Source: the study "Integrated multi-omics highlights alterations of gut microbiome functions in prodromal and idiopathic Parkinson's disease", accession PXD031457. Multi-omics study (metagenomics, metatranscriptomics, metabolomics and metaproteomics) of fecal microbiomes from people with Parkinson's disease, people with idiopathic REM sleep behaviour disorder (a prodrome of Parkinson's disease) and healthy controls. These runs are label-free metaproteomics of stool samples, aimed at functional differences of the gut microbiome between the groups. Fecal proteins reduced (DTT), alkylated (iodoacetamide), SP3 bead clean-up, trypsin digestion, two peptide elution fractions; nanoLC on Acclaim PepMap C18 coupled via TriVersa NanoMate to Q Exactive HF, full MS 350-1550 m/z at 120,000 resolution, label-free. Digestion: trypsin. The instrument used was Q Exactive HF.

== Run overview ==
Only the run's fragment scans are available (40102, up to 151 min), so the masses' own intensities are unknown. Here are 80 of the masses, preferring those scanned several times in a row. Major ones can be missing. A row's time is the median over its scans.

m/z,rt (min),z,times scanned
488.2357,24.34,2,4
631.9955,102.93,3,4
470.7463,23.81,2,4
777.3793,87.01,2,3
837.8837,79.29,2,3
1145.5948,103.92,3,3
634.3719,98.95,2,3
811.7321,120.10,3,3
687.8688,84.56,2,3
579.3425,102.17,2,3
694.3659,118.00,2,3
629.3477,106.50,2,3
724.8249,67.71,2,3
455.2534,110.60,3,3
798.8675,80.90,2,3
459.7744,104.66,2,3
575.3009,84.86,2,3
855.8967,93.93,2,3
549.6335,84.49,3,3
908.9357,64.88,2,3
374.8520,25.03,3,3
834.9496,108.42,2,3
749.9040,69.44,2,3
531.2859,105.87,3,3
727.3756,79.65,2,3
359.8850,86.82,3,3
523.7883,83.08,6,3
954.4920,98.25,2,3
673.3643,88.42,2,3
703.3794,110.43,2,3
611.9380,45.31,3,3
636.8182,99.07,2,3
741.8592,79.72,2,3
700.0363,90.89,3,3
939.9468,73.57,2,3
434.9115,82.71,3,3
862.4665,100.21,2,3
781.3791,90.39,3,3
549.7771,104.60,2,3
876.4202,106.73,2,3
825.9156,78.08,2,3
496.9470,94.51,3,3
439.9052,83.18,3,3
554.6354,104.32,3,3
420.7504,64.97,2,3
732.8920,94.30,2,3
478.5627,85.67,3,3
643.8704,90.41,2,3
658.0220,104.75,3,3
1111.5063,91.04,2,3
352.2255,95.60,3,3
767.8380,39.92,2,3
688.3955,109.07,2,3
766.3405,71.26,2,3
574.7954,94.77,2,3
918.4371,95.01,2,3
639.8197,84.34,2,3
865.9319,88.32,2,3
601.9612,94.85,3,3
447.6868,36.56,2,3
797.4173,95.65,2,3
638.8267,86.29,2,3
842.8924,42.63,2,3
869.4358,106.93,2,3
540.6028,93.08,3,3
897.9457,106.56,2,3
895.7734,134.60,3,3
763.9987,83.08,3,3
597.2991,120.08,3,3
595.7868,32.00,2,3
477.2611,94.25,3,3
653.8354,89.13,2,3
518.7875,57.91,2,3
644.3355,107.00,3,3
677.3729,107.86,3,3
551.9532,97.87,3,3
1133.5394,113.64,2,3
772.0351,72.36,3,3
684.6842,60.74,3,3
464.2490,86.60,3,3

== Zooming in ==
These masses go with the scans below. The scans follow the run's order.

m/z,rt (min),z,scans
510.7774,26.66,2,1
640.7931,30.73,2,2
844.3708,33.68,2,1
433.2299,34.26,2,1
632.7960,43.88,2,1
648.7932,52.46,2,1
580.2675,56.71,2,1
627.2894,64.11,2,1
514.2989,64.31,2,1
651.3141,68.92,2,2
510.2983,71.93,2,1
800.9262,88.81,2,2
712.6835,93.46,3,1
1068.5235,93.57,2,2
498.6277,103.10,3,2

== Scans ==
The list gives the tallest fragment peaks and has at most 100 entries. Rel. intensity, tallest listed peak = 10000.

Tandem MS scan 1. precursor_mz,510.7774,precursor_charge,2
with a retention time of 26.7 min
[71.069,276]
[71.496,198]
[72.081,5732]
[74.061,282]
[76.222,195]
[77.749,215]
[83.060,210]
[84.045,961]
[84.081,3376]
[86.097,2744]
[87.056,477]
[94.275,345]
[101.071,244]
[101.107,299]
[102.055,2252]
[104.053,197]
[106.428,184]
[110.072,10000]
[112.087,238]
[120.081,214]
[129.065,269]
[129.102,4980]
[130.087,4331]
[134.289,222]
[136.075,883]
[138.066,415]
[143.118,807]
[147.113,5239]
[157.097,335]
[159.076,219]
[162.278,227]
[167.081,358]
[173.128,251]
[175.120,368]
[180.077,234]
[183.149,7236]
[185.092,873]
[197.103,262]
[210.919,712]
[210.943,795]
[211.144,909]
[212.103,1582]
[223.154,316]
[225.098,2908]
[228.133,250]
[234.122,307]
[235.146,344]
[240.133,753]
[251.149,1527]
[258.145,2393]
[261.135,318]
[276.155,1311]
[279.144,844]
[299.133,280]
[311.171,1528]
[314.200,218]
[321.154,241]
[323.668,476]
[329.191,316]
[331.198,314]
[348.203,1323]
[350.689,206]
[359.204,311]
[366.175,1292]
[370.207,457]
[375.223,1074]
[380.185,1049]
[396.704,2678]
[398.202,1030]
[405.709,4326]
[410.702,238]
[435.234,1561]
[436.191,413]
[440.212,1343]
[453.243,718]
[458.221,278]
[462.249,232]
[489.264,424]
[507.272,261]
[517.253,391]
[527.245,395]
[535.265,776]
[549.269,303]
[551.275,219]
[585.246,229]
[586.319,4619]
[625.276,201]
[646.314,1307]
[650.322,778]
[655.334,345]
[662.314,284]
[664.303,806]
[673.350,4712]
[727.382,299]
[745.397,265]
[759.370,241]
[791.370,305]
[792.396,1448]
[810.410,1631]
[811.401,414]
What each peak is: immonium V = 72.08, immonium E-H2O = 84.05, immonium K-NH3 = 84.08, immonium L/I = 86.10, immonium N = 87.06, immonium K = 101.11, immonium E = 102.06, immonium H = 110.07, y1-H2O = 129.10, y1-NH3 = 130.09, y1 = 147.11, SP-CO internal = 157.10, SP-H2O internal = 167.08, a2 = 183.15, SP internal = 185.09, HS-CO internal = 197.10, b2 = 211.14, PN internal = 212.10, LH-CO internal = 223.15, HS internal = 225.10, LH internal = 251.15, y2-H2O = 258.15, y2 = 276.16, SPN internal = 299.13, PNV internal = 311.17, b6^2 = 323.67, b3 = 348.20, y3 = 375.22, y7-H2O^2 = 396.70, SPNV internal = 398.20, y7^2 = 405.71, b4 = 435.23, HSPN internal = 436.19, PNVE internal = 440.21, y8-H2O^2 = 453.24, y8^2 = 462.25, y4 = 489.26, y5 = 586.32, y6-H2O = 655.33, y6 = 673.35, b7-H2O = 727.38, b7 = 745.40, y7-H2O = 792.40, y7 = 810.41
Best match: PLHSPNVEK
P(correct): 99%

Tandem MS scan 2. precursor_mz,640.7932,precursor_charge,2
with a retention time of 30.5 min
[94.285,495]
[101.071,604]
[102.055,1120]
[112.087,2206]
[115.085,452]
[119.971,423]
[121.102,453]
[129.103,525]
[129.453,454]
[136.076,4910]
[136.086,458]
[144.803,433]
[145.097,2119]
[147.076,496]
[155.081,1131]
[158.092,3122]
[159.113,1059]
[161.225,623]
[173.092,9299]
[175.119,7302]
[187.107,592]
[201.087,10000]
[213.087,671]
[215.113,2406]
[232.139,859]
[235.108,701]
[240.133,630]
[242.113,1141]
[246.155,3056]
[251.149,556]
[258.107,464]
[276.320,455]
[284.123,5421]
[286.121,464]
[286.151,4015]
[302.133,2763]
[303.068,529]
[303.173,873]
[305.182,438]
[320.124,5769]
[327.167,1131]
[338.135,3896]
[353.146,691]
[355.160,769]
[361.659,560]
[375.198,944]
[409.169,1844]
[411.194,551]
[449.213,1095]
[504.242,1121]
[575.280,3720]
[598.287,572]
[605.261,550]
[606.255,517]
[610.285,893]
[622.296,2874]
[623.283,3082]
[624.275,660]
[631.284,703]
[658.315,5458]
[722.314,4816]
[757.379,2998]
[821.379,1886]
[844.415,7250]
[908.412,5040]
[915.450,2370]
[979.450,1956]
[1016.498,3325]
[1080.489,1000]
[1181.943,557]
What each peak is: immonium E = 102.06, immonium R-NH3 = 112.09, y1-NH3 = 158.09, SV-CO internal = 159.11, a2 = 173.09, y1 = 175.12, SV internal = 187.11, b2 = 201.09, y2 = 246.16, b3-H2O = 284.12, b3 = 302.13, y6-NH3^2 = 353.15, b4-H2O = 355.16, y6^2 = 361.66, y3 = 375.20, y7^2 = 411.19, y4 = 504.24, y5 = 575.28, y6-CH4SO = 658.32, y6 = 722.31, y7-CH4SO = 757.38, y7 = 821.38, y8-CH4SO = 844.42, y8 = 908.41, y9-CH4SO = 915.45, y9 = 979.45, y10-CH4SO = 1016.50, y10 = 1080.49
Best match: AETASVM(+15.99)AEEAR
P(correct): 99%

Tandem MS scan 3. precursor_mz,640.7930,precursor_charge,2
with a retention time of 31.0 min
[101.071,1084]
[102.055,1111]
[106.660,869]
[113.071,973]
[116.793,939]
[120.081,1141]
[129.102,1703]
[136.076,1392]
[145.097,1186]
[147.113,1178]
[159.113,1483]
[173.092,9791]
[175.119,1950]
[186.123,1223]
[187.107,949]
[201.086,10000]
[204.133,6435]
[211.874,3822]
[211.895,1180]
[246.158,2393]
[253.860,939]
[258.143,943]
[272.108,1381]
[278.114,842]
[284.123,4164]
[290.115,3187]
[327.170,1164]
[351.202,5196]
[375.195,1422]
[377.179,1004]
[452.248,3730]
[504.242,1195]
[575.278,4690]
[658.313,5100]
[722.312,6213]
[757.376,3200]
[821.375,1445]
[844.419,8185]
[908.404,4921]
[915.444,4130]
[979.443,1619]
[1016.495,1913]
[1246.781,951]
Same precursor as scan 2. Recurring here: scan 2's y2, y3, y4, y5, y6, y7, y8 and y9.
What each peak is: immonium E = 102.06, SV-CO internal = 159.11, a2 = 173.09, y1 = 175.12, SV internal = 187.11, b2 = 201.09, y2 = 246.16, ASV internal = 258.14, b3-H2O = 284.12, y3 = 375.20, y4 = 504.24, y5 = 575.28, y6-CH4SO = 658.31, y6 = 722.31, y7-CH4SO = 757.38, y7 = 821.38, y8-CH4SO = 844.42, y8 = 908.40, y9-CH4SO = 915.44, y9 = 979.44, y10-CH4SO = 1016.50
Best match: AETASVM(+15.99)AEEAR
P(correct): 99%

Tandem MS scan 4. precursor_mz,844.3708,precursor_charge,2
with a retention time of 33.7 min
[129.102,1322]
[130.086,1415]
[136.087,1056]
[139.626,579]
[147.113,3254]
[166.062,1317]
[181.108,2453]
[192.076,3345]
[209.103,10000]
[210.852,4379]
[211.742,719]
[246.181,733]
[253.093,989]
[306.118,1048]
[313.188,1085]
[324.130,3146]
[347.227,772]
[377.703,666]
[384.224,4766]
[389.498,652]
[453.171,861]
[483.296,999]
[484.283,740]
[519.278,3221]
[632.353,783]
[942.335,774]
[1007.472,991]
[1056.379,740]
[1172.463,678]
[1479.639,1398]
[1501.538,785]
What each peak is: y1-H2O = 129.10, y1-NH3 = 130.09, y1 = 147.11, a2 = 181.11, b2 = 209.10, y2 = 246.18, HD internal = 253.09, b3-H2O = 306.12, b3 = 324.13, y3 = 347.23, b4 = 453.17, y5 = 519.28, y6 = 632.35, b8 = 942.34, y9 = 1007.47, b9 = 1056.38, y13 = 1479.64
Best match: AHDENNTC(+57.02)NIGDTVK
P(correct): 99%

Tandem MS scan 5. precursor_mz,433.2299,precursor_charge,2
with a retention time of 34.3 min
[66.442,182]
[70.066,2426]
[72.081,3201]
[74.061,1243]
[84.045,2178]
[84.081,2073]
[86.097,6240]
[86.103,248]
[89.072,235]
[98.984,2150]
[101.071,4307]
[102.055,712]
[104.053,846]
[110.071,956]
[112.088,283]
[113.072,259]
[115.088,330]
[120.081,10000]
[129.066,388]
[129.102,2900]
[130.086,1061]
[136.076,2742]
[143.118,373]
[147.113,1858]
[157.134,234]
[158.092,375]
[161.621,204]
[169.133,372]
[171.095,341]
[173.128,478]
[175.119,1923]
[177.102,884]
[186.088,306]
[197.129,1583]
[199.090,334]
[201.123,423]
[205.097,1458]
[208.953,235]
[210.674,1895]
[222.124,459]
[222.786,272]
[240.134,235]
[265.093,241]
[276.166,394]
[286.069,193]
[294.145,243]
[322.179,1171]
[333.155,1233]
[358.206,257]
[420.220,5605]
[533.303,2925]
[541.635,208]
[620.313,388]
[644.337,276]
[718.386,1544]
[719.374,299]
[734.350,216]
What each peak is: immonium T = 74.06, immonium Q-NH3 = 84.05, immonium L/I = 86.10, immonium Q = 101.07, immonium R-NH3 = 112.09, immonium F = 120.08, y1-NH3 = 158.09, y1 = 175.12, a2 = 177.10, GQ internal = 186.09, b2 = 205.10, y2 = 276.17, y6-H2O^2 = 322.18, b3 = 333.16, y4 = 420.22, y5 = 533.30, y6-NH3 = 644.34, y7 = 718.39
Best match: FGQIGSTR
P(correct): 98%

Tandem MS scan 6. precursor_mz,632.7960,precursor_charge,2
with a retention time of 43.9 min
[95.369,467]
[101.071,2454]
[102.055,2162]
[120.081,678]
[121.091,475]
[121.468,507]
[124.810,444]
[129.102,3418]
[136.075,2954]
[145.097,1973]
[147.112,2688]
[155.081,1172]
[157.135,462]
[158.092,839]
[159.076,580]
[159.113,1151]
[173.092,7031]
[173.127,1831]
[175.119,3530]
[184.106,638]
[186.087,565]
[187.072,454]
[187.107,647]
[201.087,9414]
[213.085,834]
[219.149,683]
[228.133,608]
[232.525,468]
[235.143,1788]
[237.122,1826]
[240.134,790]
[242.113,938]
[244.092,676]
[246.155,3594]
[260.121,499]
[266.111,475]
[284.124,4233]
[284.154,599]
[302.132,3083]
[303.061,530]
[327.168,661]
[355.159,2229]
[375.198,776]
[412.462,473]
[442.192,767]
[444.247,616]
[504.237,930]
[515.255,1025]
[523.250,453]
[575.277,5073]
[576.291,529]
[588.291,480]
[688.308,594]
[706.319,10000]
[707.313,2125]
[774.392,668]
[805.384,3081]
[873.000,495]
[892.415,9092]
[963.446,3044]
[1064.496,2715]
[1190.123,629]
Relative to scan 3, this peptide measures about 15.99 Da lighter. The peaks in common include scan 3's b2, y1, y2, y3, y4 and y5. Moved by the same mass: scan 3's y6 to 706.32, y7 to 805.38, y8 to 892.42, y9 to 963.45.
What each peak is: immonium E = 102.06, y1-NH3 = 158.09, AS internal = 159.08, SV-CO internal = 159.11, a2 = 173.09, y1 = 175.12, SV internal = 187.11, b2 = 201.09, TAS-H2O internal = 242.11, y2 = 246.16, TAS internal = 260.12, b3-H2O = 284.12, b3 = 302.13, b4-H2O = 355.16, y3 = 375.20, b5-H2O = 442.19, y4 = 504.24, y5 = 575.28, y6-H2O = 688.31, y6 = 706.32, y7 = 805.38, y8 = 892.42, y9 = 963.45, y10 = 1064.50
Best match: AETASVMAEEAR
P(correct): 99%

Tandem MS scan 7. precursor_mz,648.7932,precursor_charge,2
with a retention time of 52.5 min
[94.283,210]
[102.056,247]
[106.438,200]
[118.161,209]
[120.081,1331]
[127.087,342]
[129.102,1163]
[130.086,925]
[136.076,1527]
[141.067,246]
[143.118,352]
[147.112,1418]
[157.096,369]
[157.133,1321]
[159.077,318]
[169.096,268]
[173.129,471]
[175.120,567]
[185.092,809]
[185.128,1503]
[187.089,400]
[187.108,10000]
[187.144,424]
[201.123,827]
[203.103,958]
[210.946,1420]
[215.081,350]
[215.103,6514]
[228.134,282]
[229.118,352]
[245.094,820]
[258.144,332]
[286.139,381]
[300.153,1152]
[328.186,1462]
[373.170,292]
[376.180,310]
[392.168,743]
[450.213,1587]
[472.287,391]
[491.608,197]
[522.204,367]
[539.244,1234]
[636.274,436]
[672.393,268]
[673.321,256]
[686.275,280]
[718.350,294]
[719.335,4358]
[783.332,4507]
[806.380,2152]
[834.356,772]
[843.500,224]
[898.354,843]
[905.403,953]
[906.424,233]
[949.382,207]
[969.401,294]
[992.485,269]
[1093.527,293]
What each peak is: y1-H2O = 129.10, y1-NH3 = 130.09, immonium Y = 136.08, y1 = 147.11, LA-CO internal = 157.13, LA internal = 185.13, a2 = 187.11, b2 = 215.10, PM(+15.99) internal = 245.09, LAD internal = 300.15, b3 = 328.19, y3 = 376.18, y6^2 = 392.17, y4 = 539.24, y5 = 686.28, y6-CH4SO = 719.34, y6 = 783.33, y7-CH4SO = 834.36, y7 = 898.35, y8 = 969.40
Best match: DVLADPM(+15.99)YNS(+27.99)K
P(correct): 85%

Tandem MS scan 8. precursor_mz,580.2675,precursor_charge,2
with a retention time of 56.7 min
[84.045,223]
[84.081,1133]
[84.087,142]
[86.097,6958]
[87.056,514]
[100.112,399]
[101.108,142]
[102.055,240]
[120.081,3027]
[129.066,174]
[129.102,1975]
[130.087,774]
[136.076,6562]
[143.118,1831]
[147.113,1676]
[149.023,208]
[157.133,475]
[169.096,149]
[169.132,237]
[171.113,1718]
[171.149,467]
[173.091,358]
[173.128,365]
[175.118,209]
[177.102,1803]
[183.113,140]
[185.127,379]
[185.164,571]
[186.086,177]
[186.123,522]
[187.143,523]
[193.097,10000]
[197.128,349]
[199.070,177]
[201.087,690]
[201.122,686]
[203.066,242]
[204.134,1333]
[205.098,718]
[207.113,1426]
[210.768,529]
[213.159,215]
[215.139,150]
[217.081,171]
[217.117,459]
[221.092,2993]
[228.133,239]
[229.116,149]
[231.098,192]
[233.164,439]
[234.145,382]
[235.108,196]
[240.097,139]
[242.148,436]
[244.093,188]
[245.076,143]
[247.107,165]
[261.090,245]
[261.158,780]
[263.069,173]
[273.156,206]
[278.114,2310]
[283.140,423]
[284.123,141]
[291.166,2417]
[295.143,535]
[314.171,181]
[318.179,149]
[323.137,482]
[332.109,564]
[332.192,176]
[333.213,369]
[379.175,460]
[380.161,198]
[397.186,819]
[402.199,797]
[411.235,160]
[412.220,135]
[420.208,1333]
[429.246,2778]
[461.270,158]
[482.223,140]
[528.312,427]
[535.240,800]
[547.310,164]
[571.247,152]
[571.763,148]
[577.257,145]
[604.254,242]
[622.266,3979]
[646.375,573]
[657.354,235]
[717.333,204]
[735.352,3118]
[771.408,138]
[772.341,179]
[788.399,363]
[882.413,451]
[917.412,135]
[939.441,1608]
What each peak is: immonium E-H2O = 84.05, immonium K-NH3 = 84.08, immonium L/I = 86.10, immonium K = 101.11, immonium E = 102.06, immonium F = 120.08, y1-H2O = 129.10, y1-NH3 = 130.09, immonium Y = 136.08, y1 = 147.11, IS-CO internal = 173.13, GF-CO internal = 177.10, IS-H2O internal = 183.11, y2-H2O = 186.12, a2 = 193.10, ES-H2O internal = 199.07, IS internal = 201.12, SD internal = 203.07, y2 = 204.13, GF internal = 205.10, ES internal = 217.08, b2 = 221.09, FI-CO internal = 233.16, DE internal = 245.08, FI internal = 261.16, y3-H2O = 273.16, b3 = 278.11, y3 = 291.17, GFI internal = 318.18, SDE internal = 332.11, y4-H2O = 402.20, y4 = 420.21, y5 = 535.24, y6-H2O = 604.25, y6 = 622.27, y7 = 735.35, y8 = 882.41, y9 = 939.44
Best match: GYGFISDESGK
P(correct): 99%

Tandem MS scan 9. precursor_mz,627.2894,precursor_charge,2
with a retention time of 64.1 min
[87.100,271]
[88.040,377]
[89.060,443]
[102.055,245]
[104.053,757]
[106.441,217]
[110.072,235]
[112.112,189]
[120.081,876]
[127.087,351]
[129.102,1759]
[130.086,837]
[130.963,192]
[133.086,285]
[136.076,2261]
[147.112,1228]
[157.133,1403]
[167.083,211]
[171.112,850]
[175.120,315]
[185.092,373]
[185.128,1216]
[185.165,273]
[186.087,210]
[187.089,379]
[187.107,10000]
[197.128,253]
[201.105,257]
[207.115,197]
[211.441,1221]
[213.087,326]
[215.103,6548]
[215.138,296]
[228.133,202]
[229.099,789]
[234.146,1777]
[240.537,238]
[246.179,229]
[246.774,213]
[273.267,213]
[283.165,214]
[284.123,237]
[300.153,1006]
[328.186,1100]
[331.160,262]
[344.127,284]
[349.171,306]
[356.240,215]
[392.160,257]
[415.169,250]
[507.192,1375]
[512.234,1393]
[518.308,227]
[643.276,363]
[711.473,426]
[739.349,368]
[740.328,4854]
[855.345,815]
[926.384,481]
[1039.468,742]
Relative to scan 7, this peptide measures about 43.01 Da lighter. Recurring here: scan 7's b2, b3 and y1. Moved by the same mass: scan 7's y5 to 643.28, y6 to 740.33, y7 to 855.35, y8 to 926.38.
What each peak is: a1 = 88.04, immonium M = 104.05, y1-H2O = 129.10, y1-NH3 = 130.09, immonium Y = 136.08, y1 = 147.11, LA-CO internal = 157.13, DP-CO internal = 185.09, LA internal = 185.13, a2 = 187.11, PM-CO internal = 201.11, DP internal = 213.09, b2 = 215.10, PM internal = 229.10, y2 = 234.15, ADP internal = 284.12, LAD internal = 300.15, b3 = 328.19, y3-H2O = 331.16, DPM internal = 344.13, y3 = 349.17, PMY internal = 392.16, DPMY internal = 507.19, y4 = 512.23, y5 = 643.28, y6 = 740.33, y7 = 855.35, y8 = 926.38, y9 = 1039.47
Best match: DVLADPMYN(+0.98)SK
P(correct): 99%

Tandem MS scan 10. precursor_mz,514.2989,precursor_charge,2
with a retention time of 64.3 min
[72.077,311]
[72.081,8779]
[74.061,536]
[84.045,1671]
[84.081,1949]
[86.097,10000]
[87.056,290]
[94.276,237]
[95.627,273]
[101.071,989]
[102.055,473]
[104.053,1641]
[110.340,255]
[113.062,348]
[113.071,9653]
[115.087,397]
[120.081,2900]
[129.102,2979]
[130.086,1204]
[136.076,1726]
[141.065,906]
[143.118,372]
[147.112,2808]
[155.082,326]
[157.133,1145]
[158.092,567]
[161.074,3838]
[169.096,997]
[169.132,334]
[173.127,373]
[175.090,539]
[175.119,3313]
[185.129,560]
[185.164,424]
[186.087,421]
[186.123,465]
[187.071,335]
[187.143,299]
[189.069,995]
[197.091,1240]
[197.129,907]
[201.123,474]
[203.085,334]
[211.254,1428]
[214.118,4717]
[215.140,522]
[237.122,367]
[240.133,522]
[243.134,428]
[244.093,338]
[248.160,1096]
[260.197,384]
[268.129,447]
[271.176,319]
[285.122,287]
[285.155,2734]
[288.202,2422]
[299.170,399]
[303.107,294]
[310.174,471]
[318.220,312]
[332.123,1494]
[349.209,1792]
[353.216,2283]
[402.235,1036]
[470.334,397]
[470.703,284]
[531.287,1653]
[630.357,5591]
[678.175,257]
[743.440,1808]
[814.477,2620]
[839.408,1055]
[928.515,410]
What each peak is: immonium V = 72.08, immonium E-H2O = 84.05, immonium L/I = 86.10, immonium N = 87.06, immonium E = 102.06, AI-CO internal = 157.13, y1-NH3 = 158.09, y1 = 175.12, AI internal = 185.13, NA internal = 186.09, a2 = 186.12, b2-NH3 = 197.09, b2 = 214.12, EL-CO internal = 215.14, EL internal = 243.13, NE internal = 244.09, b3-NH3 = 268.13, y2-NH3 = 271.18, b3 = 285.16, y2 = 288.20, NAI internal = 299.17, y4 = 531.29, y5 = 630.36, y6 = 743.44, y7 = 814.48, y8 = 928.52
Best match: VNAIVNELR
P(correct): 99%

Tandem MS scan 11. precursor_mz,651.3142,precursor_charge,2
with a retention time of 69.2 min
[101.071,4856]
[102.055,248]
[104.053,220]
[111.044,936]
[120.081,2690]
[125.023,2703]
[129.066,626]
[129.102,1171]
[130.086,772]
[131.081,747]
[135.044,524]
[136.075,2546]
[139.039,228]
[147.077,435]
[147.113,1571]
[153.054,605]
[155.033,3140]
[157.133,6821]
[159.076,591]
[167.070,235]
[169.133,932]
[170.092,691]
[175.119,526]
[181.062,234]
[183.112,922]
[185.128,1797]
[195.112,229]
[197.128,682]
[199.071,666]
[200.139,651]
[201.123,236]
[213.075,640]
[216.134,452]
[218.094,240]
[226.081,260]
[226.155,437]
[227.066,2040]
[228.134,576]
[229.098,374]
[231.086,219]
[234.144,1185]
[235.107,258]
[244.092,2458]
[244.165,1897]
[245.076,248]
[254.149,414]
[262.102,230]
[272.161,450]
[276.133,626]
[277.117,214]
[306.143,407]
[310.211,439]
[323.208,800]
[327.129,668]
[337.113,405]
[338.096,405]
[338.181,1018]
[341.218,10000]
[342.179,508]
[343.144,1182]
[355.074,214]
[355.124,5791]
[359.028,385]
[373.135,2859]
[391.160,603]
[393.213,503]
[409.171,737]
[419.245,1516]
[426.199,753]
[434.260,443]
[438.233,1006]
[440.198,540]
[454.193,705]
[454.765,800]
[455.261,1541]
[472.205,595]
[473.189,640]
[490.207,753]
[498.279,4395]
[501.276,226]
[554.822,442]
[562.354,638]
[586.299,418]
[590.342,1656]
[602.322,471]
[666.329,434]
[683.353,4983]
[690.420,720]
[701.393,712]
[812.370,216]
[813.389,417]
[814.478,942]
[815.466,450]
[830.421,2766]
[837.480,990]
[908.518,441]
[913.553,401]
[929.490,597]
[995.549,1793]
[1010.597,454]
What each peak is: immonium Q = 101.07, a1 = 102.06, immonium M = 104.05, immonium F = 120.08, y1-H2O = 129.10, y1-NH3 = 130.09, y1 = 147.11, y2-H2O = 226.16, b2-H2O = 227.07, y2 = 244.17, b2 = 245.08, y3-H2O = 323.21, y3 = 341.22, y6^2 = 342.18, PMN internal = 343.14, b3-H2O = 355.12, b3 = 373.14, y4-NH3 = 438.23, PMNP internal = 440.20, b4-H2O = 454.19, y4 = 455.26, b4 = 472.21, y5 = 586.30, y6-NH3 = 666.33, y6 = 683.35, y7-NH3 = 813.39, y7 = 830.42, y8 = 929.49
Best match: EDQVFPMNPPK
P(correct): 99%

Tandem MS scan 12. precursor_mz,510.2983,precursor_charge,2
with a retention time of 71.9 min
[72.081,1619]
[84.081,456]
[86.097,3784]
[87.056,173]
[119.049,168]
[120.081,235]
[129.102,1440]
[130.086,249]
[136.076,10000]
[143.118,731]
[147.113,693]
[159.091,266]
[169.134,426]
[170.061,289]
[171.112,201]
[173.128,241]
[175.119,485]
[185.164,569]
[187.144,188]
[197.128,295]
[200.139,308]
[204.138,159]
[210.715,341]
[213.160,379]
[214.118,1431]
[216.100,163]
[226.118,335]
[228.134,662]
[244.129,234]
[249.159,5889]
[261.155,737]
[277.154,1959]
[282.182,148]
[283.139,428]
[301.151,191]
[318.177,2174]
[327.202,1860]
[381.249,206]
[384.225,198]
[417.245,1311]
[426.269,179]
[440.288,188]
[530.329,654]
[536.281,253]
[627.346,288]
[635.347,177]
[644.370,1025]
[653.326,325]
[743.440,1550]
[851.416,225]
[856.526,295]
What each peak is: immonium V = 72.08, immonium K-NH3 = 84.08, immonium L/I = 86.10, immonium N = 87.06, y1-H2O = 129.10, y1-NH3 = 130.09, immonium Y = 136.08, y1 = 147.11, LV-CO internal = 185.16, NL-CO internal = 200.14, LV internal = 213.16, VN internal = 214.12, NL internal = 228.13, y2-NH3 = 244.13, a2 = 249.16, y2 = 261.16, b2 = 277.15, y3-NH3 = 301.15, y3 = 318.18, LVN internal = 327.20, NLVG internal = 384.23, y4 = 417.25, VNLV internal = 426.27, LVNL internal = 440.29, y5 = 530.33, y6-NH3 = 627.35, y6 = 644.37, y7 = 743.44, y8 = 856.53
Best match: YLVNLVGNK
P(correct): 99%

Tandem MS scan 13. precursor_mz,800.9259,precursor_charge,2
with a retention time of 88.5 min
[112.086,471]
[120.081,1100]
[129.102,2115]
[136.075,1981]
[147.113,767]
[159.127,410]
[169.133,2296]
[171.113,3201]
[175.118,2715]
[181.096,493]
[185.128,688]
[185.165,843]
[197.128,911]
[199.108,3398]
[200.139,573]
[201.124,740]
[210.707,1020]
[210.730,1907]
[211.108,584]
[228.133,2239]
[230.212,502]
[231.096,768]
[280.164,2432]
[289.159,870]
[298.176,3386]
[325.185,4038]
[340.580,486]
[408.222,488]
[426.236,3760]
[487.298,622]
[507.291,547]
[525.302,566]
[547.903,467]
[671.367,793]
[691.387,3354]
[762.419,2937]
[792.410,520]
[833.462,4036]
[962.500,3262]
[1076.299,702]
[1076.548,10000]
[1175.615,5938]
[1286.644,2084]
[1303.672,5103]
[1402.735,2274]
What each peak is: immonium R-NH3 = 112.09, immonium F = 120.08, PV-CO internal = 169.13, a2 = 171.11, y1 = 175.12, b2-H2O = 181.10, PV internal = 197.13, b2 = 199.11, VQ-CO internal = 200.14, VQ internal = 228.13, b3-H2O = 280.16, y2 = 289.16, b3 = 298.18, PVQ internal = 325.19, b4-H2O = 408.22, b4 = 426.24, y4 = 487.30, b5-H2O = 507.29, b5 = 525.30, y6 = 691.39, y7 = 762.42, prec-NH3^2 = 792.41, y8 = 833.46, y9 = 962.50, y10 = 1076.55, y11 = 1175.62, y12-NH3 = 1286.64, y12 = 1303.67, y13 = 1402.74
Best match: TPVQVNEAAGFVVNR
P(correct): 99%

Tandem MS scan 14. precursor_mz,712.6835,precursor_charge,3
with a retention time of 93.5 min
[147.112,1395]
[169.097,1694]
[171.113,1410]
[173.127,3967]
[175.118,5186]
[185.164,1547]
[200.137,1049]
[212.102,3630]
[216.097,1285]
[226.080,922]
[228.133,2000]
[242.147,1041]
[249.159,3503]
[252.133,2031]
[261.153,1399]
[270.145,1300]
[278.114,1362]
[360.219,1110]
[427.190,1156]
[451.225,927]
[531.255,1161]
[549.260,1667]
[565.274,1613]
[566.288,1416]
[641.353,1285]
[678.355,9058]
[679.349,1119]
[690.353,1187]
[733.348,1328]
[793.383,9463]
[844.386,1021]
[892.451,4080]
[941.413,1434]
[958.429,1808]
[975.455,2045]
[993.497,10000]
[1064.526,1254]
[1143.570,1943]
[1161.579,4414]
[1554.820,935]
What each peak is: PA internal = 169.10, b2 = 171.11, y1 = 175.12, LN-CO internal = 200.14, NP internal = 212.10, NT internal = 216.10, LN internal = 228.13, PAT-H2O internal = 252.13, PAT internal = 270.15, YN internal = 278.11, NPNT internal = 427.19, y3 = 451.23, b5-H2O = 531.26, b5 = 549.26, y4 = 565.27, y5 = 678.36, y6 = 793.38, b8-NH3 = 844.39, y7 = 892.45, b9-NH3 = 958.43, b9 = 975.46, y8 = 993.50, y9 = 1064.53, y10-H2O = 1143.57, y10 = 1161.58
Best match: IGTYNPNTNPATVDLNFER
P(correct): 99%

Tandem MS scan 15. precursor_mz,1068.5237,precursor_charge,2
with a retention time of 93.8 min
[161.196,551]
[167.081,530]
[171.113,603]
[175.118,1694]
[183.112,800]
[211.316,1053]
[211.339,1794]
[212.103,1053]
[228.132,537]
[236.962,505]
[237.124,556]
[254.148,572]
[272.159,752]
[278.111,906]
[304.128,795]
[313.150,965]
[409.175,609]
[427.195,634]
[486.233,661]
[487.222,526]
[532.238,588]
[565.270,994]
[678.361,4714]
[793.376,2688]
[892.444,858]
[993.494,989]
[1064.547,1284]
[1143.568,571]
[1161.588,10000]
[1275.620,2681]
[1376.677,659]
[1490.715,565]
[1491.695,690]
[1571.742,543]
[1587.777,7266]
The same neutral mass as scan 14, in a different charge state and at about the same time. Shared peaks include scan 14's y1, y4, y5, y6, y7, y8, y9 and y10.
What each peak is: b2 = 171.11, y1 = 175.12, NP internal = 212.10, LN internal = 228.13, b3-H2O = 254.15, b3 = 272.16, YN internal = 278.11, PNT internal = 313.15, NPNT internal = 427.20, b5-NH3 = 532.24, y4 = 565.27, y5 = 678.36, y6 = 793.38, y7 = 892.44, y8 = 993.49, y9 = 1064.55, y10-H2O = 1143.57, y10 = 1161.59, y11 = 1275.62, y12 = 1376.68, y13 = 1490.72, b15 = 1571.74, y14 = 1587.78
Best match: IGTYNPNTNPATVDLNFER
P(correct): 99%

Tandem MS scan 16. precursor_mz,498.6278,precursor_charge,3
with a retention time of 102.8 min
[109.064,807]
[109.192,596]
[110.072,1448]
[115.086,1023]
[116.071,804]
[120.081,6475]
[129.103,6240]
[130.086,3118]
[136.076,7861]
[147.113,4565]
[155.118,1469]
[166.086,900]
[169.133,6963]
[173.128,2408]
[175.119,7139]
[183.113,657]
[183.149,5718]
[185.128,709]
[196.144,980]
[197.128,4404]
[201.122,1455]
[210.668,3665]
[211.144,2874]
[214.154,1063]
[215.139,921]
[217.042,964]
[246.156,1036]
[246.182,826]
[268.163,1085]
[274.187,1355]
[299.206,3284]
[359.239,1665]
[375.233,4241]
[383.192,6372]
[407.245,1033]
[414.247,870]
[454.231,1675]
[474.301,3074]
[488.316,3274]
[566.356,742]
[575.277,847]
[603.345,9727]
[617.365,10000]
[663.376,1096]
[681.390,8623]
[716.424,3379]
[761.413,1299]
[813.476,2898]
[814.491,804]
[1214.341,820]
What each peak is: y1 = 175.12, b2-NH3 = 211.14, VAP internal = 268.16, y2 = 274.19, b3 = 299.21, y3 = 375.23, PLGD internal = 383.19, y7^2 = 407.25, y4 = 474.30, b6 = 566.36, y5 = 603.35, b7-H2O = 663.38, b7 = 681.39, y6 = 716.42, b8-NH3 = 761.41, y7 = 813.48
Best match: KVAPLGDPIEVTVR
P(correct): 99%

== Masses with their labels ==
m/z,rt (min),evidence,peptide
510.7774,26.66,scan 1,PLHSPNVEK
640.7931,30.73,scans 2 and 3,AETASVM(+15.99)AEEAR
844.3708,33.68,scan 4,AHDENNTC(+57.02)NIGDTVK
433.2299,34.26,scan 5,FGQIGSTR
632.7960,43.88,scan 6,AETASVMAEEAR
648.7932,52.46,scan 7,DVLADPM(+15.99)YNS(+27.99)K
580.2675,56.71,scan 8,GYGFISDESGK
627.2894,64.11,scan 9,DVLADPMYN(+0.98)SK
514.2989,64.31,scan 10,VNAIVNELR
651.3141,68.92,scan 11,EDQVFPMNPPK
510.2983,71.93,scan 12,YLVNLVGNK
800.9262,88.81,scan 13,TPVQVNEAAGFVVNR
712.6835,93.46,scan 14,IGTYNPNTNPATVDLNFER
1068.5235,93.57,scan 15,IGTYNPNTNPATVDLNFER
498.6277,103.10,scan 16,KVAPLGDPIEVTVR